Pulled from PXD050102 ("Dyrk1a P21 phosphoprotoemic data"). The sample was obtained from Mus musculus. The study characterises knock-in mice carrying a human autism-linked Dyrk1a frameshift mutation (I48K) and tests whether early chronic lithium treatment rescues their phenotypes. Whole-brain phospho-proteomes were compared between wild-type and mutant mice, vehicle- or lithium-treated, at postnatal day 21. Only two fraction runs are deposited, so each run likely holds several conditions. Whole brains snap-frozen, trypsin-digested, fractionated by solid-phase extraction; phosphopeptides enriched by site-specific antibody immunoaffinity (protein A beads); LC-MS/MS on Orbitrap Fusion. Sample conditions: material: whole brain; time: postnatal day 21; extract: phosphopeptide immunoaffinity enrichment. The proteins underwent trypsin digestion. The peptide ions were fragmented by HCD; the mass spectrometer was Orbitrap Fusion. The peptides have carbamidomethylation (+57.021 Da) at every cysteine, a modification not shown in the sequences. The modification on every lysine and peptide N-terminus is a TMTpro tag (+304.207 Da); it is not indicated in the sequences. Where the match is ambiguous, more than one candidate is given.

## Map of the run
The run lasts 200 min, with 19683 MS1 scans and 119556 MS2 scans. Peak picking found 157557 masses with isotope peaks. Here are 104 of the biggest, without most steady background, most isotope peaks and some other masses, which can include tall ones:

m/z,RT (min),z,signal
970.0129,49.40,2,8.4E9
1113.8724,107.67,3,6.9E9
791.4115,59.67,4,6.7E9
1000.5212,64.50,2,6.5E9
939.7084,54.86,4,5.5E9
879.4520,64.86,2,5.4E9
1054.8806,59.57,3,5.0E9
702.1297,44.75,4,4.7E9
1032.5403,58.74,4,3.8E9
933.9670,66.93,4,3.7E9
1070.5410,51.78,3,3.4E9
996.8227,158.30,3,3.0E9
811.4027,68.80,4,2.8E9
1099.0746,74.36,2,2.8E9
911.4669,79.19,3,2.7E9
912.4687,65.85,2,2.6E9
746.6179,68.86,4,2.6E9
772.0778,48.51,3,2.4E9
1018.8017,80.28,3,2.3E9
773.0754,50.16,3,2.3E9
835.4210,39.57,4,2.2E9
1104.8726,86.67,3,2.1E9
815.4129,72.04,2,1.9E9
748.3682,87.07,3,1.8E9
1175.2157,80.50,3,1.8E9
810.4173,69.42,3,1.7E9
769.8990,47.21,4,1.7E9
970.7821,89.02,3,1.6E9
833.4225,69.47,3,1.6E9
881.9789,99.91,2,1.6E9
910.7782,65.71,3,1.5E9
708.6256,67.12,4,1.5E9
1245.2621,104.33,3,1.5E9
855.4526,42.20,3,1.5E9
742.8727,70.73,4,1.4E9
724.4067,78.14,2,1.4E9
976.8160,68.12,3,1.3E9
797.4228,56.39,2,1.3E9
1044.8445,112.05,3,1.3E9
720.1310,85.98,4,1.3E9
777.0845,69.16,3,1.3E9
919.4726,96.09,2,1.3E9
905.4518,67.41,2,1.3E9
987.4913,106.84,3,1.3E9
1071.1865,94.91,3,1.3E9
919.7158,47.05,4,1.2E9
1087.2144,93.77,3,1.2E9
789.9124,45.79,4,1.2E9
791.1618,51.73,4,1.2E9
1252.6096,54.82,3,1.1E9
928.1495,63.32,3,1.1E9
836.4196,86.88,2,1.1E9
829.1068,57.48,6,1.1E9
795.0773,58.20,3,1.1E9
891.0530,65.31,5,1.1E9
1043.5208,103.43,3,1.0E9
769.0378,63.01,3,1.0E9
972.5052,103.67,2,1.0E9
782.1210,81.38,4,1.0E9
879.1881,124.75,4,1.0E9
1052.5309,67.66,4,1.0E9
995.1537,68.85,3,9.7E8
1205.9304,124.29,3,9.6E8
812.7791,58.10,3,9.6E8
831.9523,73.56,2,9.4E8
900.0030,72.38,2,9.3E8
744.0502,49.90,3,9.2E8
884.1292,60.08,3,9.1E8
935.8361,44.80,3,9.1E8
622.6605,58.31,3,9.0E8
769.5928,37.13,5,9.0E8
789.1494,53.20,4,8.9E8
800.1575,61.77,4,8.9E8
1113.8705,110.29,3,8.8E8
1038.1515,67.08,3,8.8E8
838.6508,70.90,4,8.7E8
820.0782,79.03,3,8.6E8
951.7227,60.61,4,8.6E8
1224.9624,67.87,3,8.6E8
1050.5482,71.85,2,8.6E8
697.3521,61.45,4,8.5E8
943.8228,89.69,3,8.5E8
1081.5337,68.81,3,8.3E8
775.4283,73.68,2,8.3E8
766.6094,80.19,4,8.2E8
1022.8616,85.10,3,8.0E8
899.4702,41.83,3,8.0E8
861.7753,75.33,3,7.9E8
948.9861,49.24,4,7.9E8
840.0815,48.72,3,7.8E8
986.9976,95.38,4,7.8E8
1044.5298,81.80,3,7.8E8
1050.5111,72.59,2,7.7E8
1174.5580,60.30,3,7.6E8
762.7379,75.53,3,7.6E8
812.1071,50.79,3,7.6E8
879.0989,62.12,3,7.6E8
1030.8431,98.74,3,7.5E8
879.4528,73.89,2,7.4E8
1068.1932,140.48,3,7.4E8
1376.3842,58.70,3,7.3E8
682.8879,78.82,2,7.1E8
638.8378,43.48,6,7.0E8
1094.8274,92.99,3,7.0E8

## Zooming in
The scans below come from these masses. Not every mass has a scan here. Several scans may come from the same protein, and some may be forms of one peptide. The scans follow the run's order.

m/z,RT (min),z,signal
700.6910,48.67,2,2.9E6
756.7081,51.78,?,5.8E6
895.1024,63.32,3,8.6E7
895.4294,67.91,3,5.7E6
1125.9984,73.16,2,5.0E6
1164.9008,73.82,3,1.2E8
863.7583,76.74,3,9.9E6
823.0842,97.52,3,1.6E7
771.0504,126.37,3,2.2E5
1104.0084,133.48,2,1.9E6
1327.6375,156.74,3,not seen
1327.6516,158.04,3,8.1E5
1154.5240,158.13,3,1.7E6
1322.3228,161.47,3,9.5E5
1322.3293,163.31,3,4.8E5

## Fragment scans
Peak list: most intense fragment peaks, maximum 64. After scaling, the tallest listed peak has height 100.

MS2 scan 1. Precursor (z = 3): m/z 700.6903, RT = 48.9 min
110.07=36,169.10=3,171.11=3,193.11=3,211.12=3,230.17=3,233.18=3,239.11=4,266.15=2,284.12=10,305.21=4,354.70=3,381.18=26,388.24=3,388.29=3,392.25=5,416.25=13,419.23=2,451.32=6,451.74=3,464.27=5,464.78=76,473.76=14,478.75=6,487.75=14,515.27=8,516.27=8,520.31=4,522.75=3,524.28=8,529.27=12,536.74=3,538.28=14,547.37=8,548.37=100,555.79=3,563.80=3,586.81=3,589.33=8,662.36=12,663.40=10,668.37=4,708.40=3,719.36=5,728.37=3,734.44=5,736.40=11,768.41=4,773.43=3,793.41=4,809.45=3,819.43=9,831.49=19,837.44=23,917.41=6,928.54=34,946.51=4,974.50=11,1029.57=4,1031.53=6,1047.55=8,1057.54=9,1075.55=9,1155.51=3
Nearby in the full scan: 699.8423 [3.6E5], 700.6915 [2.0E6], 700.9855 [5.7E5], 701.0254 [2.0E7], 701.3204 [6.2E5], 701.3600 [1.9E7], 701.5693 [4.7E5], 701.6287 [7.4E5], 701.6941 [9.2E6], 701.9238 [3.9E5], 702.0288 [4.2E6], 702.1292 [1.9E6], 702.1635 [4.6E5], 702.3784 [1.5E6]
Labelled peaks: none made
Possible peptides: no peptide assigned

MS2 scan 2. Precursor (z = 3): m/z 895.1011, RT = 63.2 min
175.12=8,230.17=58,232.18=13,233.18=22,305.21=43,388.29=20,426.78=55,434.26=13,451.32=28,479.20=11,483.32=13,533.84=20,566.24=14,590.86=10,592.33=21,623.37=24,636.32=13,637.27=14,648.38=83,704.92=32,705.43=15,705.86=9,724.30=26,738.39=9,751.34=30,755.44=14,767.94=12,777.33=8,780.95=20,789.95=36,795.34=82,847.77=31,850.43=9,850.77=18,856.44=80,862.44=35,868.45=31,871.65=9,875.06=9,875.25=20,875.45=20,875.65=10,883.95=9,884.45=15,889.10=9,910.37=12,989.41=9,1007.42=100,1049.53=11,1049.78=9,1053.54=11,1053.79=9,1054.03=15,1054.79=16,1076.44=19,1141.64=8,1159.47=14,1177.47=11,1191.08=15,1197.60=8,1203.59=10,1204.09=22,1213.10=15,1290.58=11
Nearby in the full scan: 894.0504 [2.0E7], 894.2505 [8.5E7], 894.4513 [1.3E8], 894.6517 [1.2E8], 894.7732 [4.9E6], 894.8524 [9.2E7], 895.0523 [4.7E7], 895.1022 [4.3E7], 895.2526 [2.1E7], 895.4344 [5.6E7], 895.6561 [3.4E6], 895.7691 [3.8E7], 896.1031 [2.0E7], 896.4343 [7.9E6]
Labelled peaks:
ion	m/z
y1 +R	175.12
y4 +SCG	479.20
y5 +S	566.24
y7 +SA	724.30
y8 +A	795.34
y9 +D	910.37
y10 +P	1007.42
b2²⁺ +KD	426.78
b3²⁺ +L	483.32
b4²⁺ +T	533.84
b6²⁺ +GG	590.86
b7²⁺ +D	648.38
b8²⁺ +L	704.92
b9²⁺ +T	755.44
y8-H2O	777.33
y10-H2O	989.41
y11-H3PO4	1076.44
y13-H3PO4	1290.58
b10-H3PO4²⁺	789.95
parent-H3PO4³⁺	862.44
parent-H2O³⁺	889.10
whole tag	305.21
Possible peptides:
1. KDLTGGDLTS[Phospho]PDASASSCGR, 99%
From: Neurabin-1 (Ppp1r9a, Q7TN74)

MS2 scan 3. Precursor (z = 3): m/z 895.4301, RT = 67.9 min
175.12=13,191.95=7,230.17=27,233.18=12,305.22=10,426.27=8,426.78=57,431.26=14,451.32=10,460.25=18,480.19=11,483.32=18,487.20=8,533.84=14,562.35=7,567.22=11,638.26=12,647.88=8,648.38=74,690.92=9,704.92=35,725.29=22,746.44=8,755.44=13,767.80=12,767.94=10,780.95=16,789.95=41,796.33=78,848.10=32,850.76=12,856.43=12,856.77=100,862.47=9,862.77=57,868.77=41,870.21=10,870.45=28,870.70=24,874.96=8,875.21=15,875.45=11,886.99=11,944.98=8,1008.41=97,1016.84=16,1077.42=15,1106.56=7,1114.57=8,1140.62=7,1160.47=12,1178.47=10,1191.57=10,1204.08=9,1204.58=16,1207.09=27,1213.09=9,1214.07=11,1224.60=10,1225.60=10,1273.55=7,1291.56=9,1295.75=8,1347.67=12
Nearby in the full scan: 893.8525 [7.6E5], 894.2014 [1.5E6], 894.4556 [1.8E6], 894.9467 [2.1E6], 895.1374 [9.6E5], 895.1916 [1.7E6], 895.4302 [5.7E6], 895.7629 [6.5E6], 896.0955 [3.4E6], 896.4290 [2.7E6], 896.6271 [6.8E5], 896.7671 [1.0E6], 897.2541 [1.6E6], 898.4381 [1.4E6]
Labelled peaks:
ion	m/z
y1 +R	175.12
b2²⁺ +KD	426.78
b3²⁺ +L	483.32
b4²⁺ +T	533.84
b5²⁺ +G	562.35
b7 +GD	1295.75
b7²⁺	648.38
b8²⁺ +L	704.92
b9²⁺ +T	755.44
b12²⁺ +S[Phospho]PD	944.98
b9-H2O²⁺	746.44
b10-H3PO4²⁺	789.95
whole tag	305.22
Possible peptides:
1. KDLTGGDLTS[Phospho]PDASASSCGR at M+1, 75%
2. KDLTGGDLT[Phospho]SPDASASSCGR at M+1, 10%
From: Neurabin-1 (Ppp1r9a, Q7TN74)

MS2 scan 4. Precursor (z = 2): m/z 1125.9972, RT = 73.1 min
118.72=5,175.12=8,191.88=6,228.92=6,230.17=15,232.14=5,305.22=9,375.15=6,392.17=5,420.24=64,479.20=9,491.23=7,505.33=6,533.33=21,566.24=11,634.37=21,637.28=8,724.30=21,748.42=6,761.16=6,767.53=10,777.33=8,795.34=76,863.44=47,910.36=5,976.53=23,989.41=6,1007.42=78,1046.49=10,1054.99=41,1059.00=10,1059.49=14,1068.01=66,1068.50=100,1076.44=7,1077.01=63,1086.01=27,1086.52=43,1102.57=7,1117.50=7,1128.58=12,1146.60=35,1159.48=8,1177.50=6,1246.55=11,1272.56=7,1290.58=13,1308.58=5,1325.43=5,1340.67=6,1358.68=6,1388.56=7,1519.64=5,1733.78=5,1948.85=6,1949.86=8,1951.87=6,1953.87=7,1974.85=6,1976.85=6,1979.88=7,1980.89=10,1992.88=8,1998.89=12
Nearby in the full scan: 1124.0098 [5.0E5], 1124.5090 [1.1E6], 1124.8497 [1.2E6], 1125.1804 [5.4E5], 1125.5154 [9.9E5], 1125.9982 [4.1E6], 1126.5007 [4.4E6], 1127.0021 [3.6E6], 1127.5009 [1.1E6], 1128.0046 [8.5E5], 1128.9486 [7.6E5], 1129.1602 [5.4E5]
Compared with scan 2, the neutral mass is about 432.30 Da lighter. Shared peaks include that scan's y1, y4, y5, y7, y8, y9 and y10.
Labelled peaks:
ion	m/z
y1 +R	175.12
y2 +G	232.14
y3 +C	392.17
y4 +S	479.20
y5 +S	566.24
y6 +A	637.28
y7 +S	724.30
y8 +A	795.34
y9 +D	910.36
y10 +P	1007.42
y13 +LTS[Phospho]	1388.56
b1 +D	420.24
b2 +L	533.33
b3 +T	634.37
b5 +GG	748.42
b6 +D	863.44
b7 +L	976.53
y3-NH3	375.15
y8-H2O	777.33
y10-H2O	989.41
y11-H3PO4	1076.44
y12-H3PO4	1177.50
y13-H3PO4	1290.58
y16-H3PO4	1519.64
y18-H3PO4	1733.78
b9-H3PO4	1146.60
b11-H3PO4	1358.68
a2	505.33
parent-H3PO4²⁺	1077.01
whole tag	305.22
Possible peptides:
1. DLTGGDLTS[Phospho]PDASASSCGR, 98%
From: Neurabin-1 (Ppp1r9a, Q7TN74)

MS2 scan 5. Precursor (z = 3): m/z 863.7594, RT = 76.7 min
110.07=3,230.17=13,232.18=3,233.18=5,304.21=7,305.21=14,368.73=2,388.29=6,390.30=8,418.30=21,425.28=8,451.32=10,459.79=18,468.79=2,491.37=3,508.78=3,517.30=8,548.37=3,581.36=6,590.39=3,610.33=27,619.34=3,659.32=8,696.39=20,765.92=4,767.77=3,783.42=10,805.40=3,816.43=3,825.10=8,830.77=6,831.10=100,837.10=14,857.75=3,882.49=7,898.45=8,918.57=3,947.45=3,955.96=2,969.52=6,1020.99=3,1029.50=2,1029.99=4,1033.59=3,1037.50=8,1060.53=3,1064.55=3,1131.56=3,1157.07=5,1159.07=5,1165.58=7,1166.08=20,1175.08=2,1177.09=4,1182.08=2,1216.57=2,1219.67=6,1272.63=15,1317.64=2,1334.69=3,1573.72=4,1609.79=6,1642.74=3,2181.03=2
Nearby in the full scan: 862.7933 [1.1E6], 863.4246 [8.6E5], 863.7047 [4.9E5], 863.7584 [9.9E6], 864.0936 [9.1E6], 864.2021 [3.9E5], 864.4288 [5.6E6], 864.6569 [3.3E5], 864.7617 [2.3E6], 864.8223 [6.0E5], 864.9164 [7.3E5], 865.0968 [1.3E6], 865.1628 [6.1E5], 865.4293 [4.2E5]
Labelled peaks:
ion	m/z
y1 +K	451.32
y2²⁺ +R	304.21
y3²⁺ +E	368.73
y4²⁺ +L	425.28
y5²⁺ +S[Phospho]	508.78
y6 +D	1131.56
y8 +GE	1317.64
y8²⁺	659.32
y14²⁺	947.45
b1 +L	418.30
b2 +Y	581.36
b3 +D	696.39
b4 +S	783.42
b5 +V	882.49
b6 +S	969.52
b9 +STD	1272.63
b12 +GED	1573.72
y2-NH3	590.39
y5-H3PO4	918.57
y5-H3PO4²⁺	459.79
y6-H3PO4	1033.59
y6-H3PO4²⁺	517.30
y8-H3PO4	1219.67
y8-H3PO4²⁺	610.33
y9-H3PO4	1334.69
y12-H3PO4	1609.79
y12-H3PO4²⁺	805.40
y14-H3PO4²⁺	898.45
y15-H3PO4²⁺	955.96
y16-H3PO4²⁺	1037.50
b13-H3PO4	1642.74
b16-H3PO4²⁺	1020.99
a1	390.30
parent-H3PO4³⁺	831.10
parent-H2O³⁺	857.75
whole tag	305.21
Possible peptides:
1. LYDSVSSTDGEDS[Phospho]LERK, 99%
From: Neurabin-1 (Ppp1r9a, Q7TN74)

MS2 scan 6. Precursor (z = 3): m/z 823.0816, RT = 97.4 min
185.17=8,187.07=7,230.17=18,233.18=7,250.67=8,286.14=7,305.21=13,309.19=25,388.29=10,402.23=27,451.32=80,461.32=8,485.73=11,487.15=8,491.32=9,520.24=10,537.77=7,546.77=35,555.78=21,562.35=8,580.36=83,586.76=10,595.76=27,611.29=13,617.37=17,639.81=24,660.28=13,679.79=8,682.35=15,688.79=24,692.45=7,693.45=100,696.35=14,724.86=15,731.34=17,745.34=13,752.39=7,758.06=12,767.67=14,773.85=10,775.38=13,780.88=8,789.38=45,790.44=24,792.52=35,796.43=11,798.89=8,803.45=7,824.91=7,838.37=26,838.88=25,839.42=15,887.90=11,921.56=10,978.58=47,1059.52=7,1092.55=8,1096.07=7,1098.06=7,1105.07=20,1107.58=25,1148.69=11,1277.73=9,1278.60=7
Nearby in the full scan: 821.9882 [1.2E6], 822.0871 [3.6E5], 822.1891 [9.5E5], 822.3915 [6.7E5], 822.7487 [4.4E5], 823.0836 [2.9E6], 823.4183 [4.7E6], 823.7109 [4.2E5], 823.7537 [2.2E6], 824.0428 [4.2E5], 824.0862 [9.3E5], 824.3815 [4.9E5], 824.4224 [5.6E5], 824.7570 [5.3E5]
Labelled peaks:
ion	m/z
y1 +K	451.32
y2 +E	580.36
y3 +L	693.45
y4 +V	792.52
y5 +E	921.56
y6 +G	978.58
y8 +GI	1148.69
y9 +E	1277.73
b1 +R	461.32
b7²⁺	595.76
b8²⁺ +E	660.28
b9²⁺ +G	688.79
b10²⁺ +I	745.34
b11²⁺ +G	773.85
b12²⁺ +E	838.37
b13²⁺ +V	887.90
y2-H2O	562.35
b3-H3PO4	617.37
b3-H3PO4²⁺	309.19
b4-H3PO4	803.45
b4-H3PO4²⁺	402.23
b5-H2O²⁺	485.73
b7-H3PO4	1092.55
b7-H3PO4²⁺	546.77
b7-H2O²⁺	586.76
b8-H3PO4²⁺	611.29
b9-H3PO4	1278.60
b9-H3PO4²⁺	639.81
b9-H2O²⁺	679.79
b10-H3PO4²⁺	696.35
b11-H3PO4²⁺	724.86
b12-H3PO4²⁺	789.38
internal-EG	187.07
internal-GEV	286.14
whole tag	305.21
Possible peptides:
1. RSS[Phospho]WSSDEGIGEVLEK, 60%
2. RS[Phospho]SWSSDEGIGEVLEK, 35%
From: Transmembrane protein 94 (Tmem94, Q7TSH8)

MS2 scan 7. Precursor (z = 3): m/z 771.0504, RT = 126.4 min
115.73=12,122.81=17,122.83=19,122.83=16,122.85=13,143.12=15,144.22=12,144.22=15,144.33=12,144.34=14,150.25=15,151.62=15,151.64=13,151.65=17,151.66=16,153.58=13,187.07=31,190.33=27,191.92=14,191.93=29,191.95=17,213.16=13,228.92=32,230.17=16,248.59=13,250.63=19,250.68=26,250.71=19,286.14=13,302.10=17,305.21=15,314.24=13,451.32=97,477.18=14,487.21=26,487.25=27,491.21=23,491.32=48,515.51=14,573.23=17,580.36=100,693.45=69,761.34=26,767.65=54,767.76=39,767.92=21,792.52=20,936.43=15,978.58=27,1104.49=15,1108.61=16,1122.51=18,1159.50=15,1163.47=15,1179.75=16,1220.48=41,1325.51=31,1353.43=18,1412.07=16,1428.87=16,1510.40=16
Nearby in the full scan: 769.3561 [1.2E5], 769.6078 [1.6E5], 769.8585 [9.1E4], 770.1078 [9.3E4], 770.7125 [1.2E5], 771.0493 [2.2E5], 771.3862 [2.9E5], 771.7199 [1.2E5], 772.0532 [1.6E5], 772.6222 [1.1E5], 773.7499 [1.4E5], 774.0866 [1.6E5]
Labelled peaks:
ion	m/z
y1 +K	451.32
y2 +E	580.36
y3 +L	693.45
y4 +V	792.52
y6 +GE	978.58
b7	1163.47
b8 +G	1220.48
b6-H3PO4	936.43
b8-H3PO4	1122.51
internal-GEV	286.14
internal-DEG	302.10
whole tag	305.21
Possible peptides:
1. SSWS[Phospho]SDEGIGEVLEK, 30%
2. SSWSS[Phospho]DEGIGEVLEK, 25%
3. SS[Phospho]WSSDEGIGEVLEK, 25%
4. S[Phospho]SWSSDEGIGEVLEK, 15%
From: Transmembrane protein 94 (Tmem94, Q7TSH8)

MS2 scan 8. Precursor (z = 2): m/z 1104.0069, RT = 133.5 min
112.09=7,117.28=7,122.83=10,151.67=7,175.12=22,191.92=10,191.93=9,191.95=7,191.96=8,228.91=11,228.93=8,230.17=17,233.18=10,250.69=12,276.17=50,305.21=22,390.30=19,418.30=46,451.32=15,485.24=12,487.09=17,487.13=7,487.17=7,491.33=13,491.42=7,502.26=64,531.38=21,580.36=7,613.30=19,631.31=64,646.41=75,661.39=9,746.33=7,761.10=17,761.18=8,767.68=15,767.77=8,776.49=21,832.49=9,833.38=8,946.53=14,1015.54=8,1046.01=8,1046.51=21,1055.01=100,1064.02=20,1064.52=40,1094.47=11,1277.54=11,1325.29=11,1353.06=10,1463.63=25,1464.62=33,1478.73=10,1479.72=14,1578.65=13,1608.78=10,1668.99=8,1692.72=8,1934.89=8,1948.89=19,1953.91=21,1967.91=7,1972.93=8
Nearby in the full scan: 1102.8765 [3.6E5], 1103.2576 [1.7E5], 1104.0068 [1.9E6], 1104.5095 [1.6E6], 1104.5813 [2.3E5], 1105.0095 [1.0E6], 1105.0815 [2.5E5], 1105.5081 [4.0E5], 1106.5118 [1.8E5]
Labelled peaks:
ion	m/z
y1 +R	175.12
y2 +T	276.17
y4 +PE	502.26
y5 +E	631.31
y6 +D	746.33
y9 +FNS	1094.47
b1 +L	418.30
b2 +L	531.38
b3 +D	646.41
b4 +W	832.49
b5 +N	946.53
y4-NH3	485.24
y5-H2O	613.30
y11-H3PO4	1277.54
y12-H3PO4	1463.63
y13-H3PO4	1578.65
b10-H3PO4	1478.73
a1	390.30
parent-H3PO4²⁺	1055.01
Imm-R-NH3	112.09
whole tag	305.21
y12-H3PO4 13C	1464.62
b10-H3PO4 13C	1479.72
Possible peptides:
1. LLDWNS[Phospho]FNSDEPETR, 98%
From: C2 calcium-dependent domain containing 5 (C2cd5, A0A0N4SW58)

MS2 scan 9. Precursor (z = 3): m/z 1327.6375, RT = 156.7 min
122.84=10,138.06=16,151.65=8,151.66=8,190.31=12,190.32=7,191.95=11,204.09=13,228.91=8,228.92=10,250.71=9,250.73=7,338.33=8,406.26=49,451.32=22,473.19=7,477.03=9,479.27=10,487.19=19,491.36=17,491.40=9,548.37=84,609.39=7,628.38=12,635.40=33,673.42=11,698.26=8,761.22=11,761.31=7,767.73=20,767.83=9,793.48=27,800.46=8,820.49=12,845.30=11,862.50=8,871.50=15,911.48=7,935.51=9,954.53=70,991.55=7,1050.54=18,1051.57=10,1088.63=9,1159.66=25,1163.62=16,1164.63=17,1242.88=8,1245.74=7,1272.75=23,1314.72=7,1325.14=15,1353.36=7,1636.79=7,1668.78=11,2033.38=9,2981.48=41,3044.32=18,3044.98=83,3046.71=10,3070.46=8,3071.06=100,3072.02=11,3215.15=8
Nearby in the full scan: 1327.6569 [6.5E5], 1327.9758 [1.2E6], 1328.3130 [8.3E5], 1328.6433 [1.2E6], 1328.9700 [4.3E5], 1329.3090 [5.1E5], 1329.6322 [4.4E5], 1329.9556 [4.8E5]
Labelled peaks:
ion	m/z
y1 +K	451.32
y2 +P	548.37
y3 +S	635.40
y5 +GQ	820.49
y6 +D	935.51
y7 +D	1050.54
y8 +L	1163.62
b1 +T	406.26
b4 +PGL	673.42
b8	1088.63
b9 +A	1159.66
b10 +L	1272.75
internal-IDDE	473.19
y8 13C	1164.63
Possible peptides:
1. TPGLSQSLALSSDES[Phospho]LDM[Oxidation]IDDEILDDGQSPK, 35%
2. TPGLSQSLALSS[Phospho]DESLDM[Oxidation]IDDEILDDGQSPK, 35%
3. TPGLSQSLALS[Phospho]SDESLDM[Oxidation]IDDEILDDGQSPK, 25%
From: Neurabin-1 (Ppp1r9a, Q7TN74)

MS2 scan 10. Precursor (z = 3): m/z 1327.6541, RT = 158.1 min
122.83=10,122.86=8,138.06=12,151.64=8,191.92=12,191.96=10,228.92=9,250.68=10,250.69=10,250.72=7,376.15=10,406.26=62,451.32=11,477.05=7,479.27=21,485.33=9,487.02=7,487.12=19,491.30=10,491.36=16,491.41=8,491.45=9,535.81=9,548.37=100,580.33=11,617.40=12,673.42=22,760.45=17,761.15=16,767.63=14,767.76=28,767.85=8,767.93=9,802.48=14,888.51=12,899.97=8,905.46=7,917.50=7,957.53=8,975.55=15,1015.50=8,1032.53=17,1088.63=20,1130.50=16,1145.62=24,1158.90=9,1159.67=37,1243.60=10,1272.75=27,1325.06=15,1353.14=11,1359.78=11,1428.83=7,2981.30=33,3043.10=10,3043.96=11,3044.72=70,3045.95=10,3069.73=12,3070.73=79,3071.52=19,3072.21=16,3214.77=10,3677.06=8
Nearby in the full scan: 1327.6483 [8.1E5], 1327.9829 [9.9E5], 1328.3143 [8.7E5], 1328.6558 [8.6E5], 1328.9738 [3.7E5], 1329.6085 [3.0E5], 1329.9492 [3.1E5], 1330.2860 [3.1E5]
Labelled peaks:
ion	m/z
y1 +K	451.32
y2 +P	548.37
y6	1015.50
y7 +D	1130.50
y8 +L	1243.60
b1 +T	406.26
b4 +PGL	673.42
b5 +S	760.45
b6 +Q	888.51
b7 +S	975.55
b8 +L	1088.63
b9 +A	1159.67
b10 +L	1272.75
b11 +S	1359.78
y3-H3PO4	617.40
y5-H3PO4	802.48
y6-H3PO4	917.50
y7-H3PO4	1032.53
y8-H3PO4	1145.62
b7-H2O	957.53
internal-LDM[Oxidation]	376.15
Possible peptides:
1. TPGLSQSLALSSDESLDM[Oxidation]IDDEILDDGQS[Phospho]PK, 90%
From: Neurabin-1 (Ppp1r9a, Q7TN74)

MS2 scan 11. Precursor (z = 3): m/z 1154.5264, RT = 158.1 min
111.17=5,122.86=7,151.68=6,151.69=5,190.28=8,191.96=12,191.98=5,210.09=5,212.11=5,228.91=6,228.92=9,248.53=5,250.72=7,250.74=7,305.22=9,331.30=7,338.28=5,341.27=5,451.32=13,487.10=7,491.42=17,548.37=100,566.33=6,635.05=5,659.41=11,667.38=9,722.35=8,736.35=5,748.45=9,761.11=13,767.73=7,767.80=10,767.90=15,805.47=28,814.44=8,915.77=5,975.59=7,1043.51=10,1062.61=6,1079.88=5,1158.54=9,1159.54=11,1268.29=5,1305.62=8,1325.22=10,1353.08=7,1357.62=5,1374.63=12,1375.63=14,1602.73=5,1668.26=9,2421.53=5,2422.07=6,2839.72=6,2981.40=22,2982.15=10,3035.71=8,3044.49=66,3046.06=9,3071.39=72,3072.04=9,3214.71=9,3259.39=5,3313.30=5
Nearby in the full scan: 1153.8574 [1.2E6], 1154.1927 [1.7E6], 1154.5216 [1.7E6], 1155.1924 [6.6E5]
Labelled peaks:
ion	m/z
y1 +K	451.32
y2 +P	548.37
y4 +AE	748.45
y5 +G	805.47
y7 +GL	975.59
y8 +S	1062.61
b2 +NF	566.33
b3 +T	667.38
b4 +F	814.44
b6 +ND	1043.51
b7 +D	1158.54
b8 +F	1305.62
y3-H2O	659.41
b9-H3PO4	1374.63
whole tag	305.22
b7 13C	1159.54
b9-H3PO4 13C	1375.63
Possible peptides:
1. NFTFNDDFS[Phospho]PS[Phospho]STSSADLSGLGAEPK at M+2, 15%
2. NFTFNDDFS[Phospho]PSS[Phospho]TSSADLSGLGAEPK at M+2, 15%
3. NFTFNDDFS[Phospho]PSSTS[Phospho]SADLSGLGAEPK at M+2, 15%
4. NFTFNDDFS[Phospho]PSSTSS[Phospho]ADLSGLGAEPK at M+2, 15%
From: Neurabin-1 (Ppp1r9a, Q7TN74), if the peptide is right

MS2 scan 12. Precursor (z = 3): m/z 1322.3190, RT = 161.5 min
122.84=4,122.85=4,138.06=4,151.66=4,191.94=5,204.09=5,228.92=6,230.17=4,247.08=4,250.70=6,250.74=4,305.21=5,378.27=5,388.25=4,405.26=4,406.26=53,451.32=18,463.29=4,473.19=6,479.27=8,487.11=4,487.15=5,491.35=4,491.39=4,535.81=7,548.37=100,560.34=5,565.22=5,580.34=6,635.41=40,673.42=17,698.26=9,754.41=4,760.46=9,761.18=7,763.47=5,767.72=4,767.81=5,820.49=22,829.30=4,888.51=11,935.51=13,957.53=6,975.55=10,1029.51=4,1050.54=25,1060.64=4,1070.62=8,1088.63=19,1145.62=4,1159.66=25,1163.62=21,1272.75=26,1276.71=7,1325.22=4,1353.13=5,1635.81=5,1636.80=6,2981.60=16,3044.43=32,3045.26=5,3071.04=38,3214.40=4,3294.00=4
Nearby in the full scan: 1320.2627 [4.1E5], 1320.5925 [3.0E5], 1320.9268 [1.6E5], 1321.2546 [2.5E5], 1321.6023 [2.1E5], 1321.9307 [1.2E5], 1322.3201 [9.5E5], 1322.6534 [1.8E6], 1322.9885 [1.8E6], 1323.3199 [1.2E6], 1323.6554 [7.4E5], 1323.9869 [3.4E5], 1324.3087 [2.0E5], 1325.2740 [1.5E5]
Labelled peaks:
ion	m/z
y1 +K	451.32
y2 +P	548.37
y3 +S	635.41
y4 +Q	763.47
y5 +G	820.49
y6 +D	935.51
y7 +D	1050.54
y8 +L	1163.62
y9 +I	1276.71
y12 +DDE	1635.81
b1 +T	406.26
b3 +PG	560.34
b4 +L	673.42
b5 +S	760.46
b6 +Q	888.51
b7 +S	975.55
b8 +L	1088.63
b9 +A	1159.66
b10 +L	1272.75
y8-H2O	1145.62
b7-H2O	957.53
b8-H2O	1070.62
a1	378.27
a8	1060.64
internal-DM	247.08
internal-IDDE	473.19
whole tag	305.21
Possible peptides:
1. TPGLSQSLALSSDES[Phospho]LDMIDDEILDDGQSPK, 35%
2. TPGLSQSLALSS[Phospho]DESLDMIDDEILDDGQSPK, 35%
3. TPGLSQSLALS[Phospho]SDESLDMIDDEILDDGQSPK, 25%
From: Neurabin-1 (Ppp1r9a, Q7TN74)

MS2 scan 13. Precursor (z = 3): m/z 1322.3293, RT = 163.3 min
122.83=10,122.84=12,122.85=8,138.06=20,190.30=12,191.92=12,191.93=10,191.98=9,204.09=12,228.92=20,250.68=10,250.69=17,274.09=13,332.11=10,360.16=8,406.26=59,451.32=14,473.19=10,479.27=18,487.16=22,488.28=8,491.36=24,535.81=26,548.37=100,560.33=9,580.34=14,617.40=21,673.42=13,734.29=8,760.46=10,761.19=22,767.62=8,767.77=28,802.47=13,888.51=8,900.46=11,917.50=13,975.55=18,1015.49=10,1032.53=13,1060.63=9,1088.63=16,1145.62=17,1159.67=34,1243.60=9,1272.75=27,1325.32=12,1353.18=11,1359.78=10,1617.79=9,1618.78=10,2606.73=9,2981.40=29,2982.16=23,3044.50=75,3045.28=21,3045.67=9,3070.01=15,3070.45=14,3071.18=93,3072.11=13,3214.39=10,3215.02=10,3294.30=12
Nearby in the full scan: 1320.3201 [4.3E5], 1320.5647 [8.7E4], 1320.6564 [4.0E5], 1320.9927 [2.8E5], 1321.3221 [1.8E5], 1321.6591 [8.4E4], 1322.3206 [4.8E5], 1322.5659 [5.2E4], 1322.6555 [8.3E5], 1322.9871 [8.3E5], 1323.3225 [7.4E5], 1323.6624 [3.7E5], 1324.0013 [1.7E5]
Compared with scan 10, this peptide measures about 15.97 Da lighter. Shared peaks include that scan's b8, b9, b10, b11, y1, y2, y6 and y8.
Labelled peaks:
ion	m/z
y1 +K	451.32
y2 +P	548.37
y5 +GQS[Phospho]	900.46
y6 +D	1015.49
y8 +LD	1243.60
b1 +T	406.26
b3 +PG	560.33
b4 +L	673.42
b5 +S	760.46
b6 +Q	888.51
b7 +S	975.55
b8 +L	1088.63
b9 +A	1159.67
b10 +L	1272.75
b11 +S	1359.78
y3-H3PO4	617.40
y5-H3PO4	802.47
y6-H3PO4	917.50
y7-H3PO4	1032.53
y8-H3PO4	1145.62
y12-H3PO4	1617.79
a8	1060.63
internal-SDE	332.11
internal-IDDE	473.19
y12-H3PO4 13C	1618.78
Possible peptides:
1. TPGLSQSLALSSDESLDMIDDEILDDGQS[Phospho]PK, 90%
From: Neurabin-1 (Ppp1r9a, Q7TN74)

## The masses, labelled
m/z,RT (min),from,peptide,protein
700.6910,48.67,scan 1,unassigned,-
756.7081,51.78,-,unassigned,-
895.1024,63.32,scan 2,KDLTGGDLTS[Phospho]PDASASSCGR,Ppp1r9a
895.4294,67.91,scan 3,KDLTGGDLTS[Phospho]PDASASSCGR at M+1 (site uncertain),Ppp1r9a
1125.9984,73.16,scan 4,DLTGGDLTS[Phospho]PDASASSCGR,Ppp1r9a
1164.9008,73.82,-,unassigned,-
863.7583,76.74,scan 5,LYDSVSSTDGEDS[Phospho]LERK,Ppp1r9a
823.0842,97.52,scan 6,RSS[Phospho]WSSDEGIGEVLEK (site uncertain),Tmem94
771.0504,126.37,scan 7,SSWS[Phospho]SDEGIGEVLEK (site uncertain),Tmem94
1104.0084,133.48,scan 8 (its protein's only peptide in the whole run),LLDWNS[Phospho]FNSDEPETR,C2cd5 (rests on one peptide)
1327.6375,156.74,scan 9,TPGLSQSLALSSDES[Phospho]LDM[Oxidation]IDDEILDDGQSPK (site uncertain),Ppp1r9a
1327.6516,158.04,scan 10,TPGLSQSLALSSDESLDM[Oxidation]IDDEILDDGQS[Phospho]PK,Ppp1r9a
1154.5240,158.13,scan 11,NFTFNDDFS[Phospho]PS[Phospho]STSSADLSGLGAEPK at M+2 (only a guess),"Ppp1r9a, if the peptide is right"
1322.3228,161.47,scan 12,TPGLSQSLALSSDES[Phospho]LDMIDDEILDDGQSPK (site uncertain),Ppp1r9a
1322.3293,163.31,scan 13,TPGLSQSLALSSDESLDMIDDEILDDGQS[Phospho]PK,Ppp1r9a

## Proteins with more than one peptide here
- Scans 2, 3, 4, 5, 9, 10, 12 and 13: 4 peptides of Neurabin-1 (Ppp1r9a, Q7TN74). These scans cover residues 363-382, 904-920 and 947-977 of its 1095 residues. Scan 11 may belong here too.
- Scans 6 and 7: 2 peptides of Transmembrane protein 94 (Tmem94, Q7TSH8). These scans cover residues 800-815 of its 1360 residues.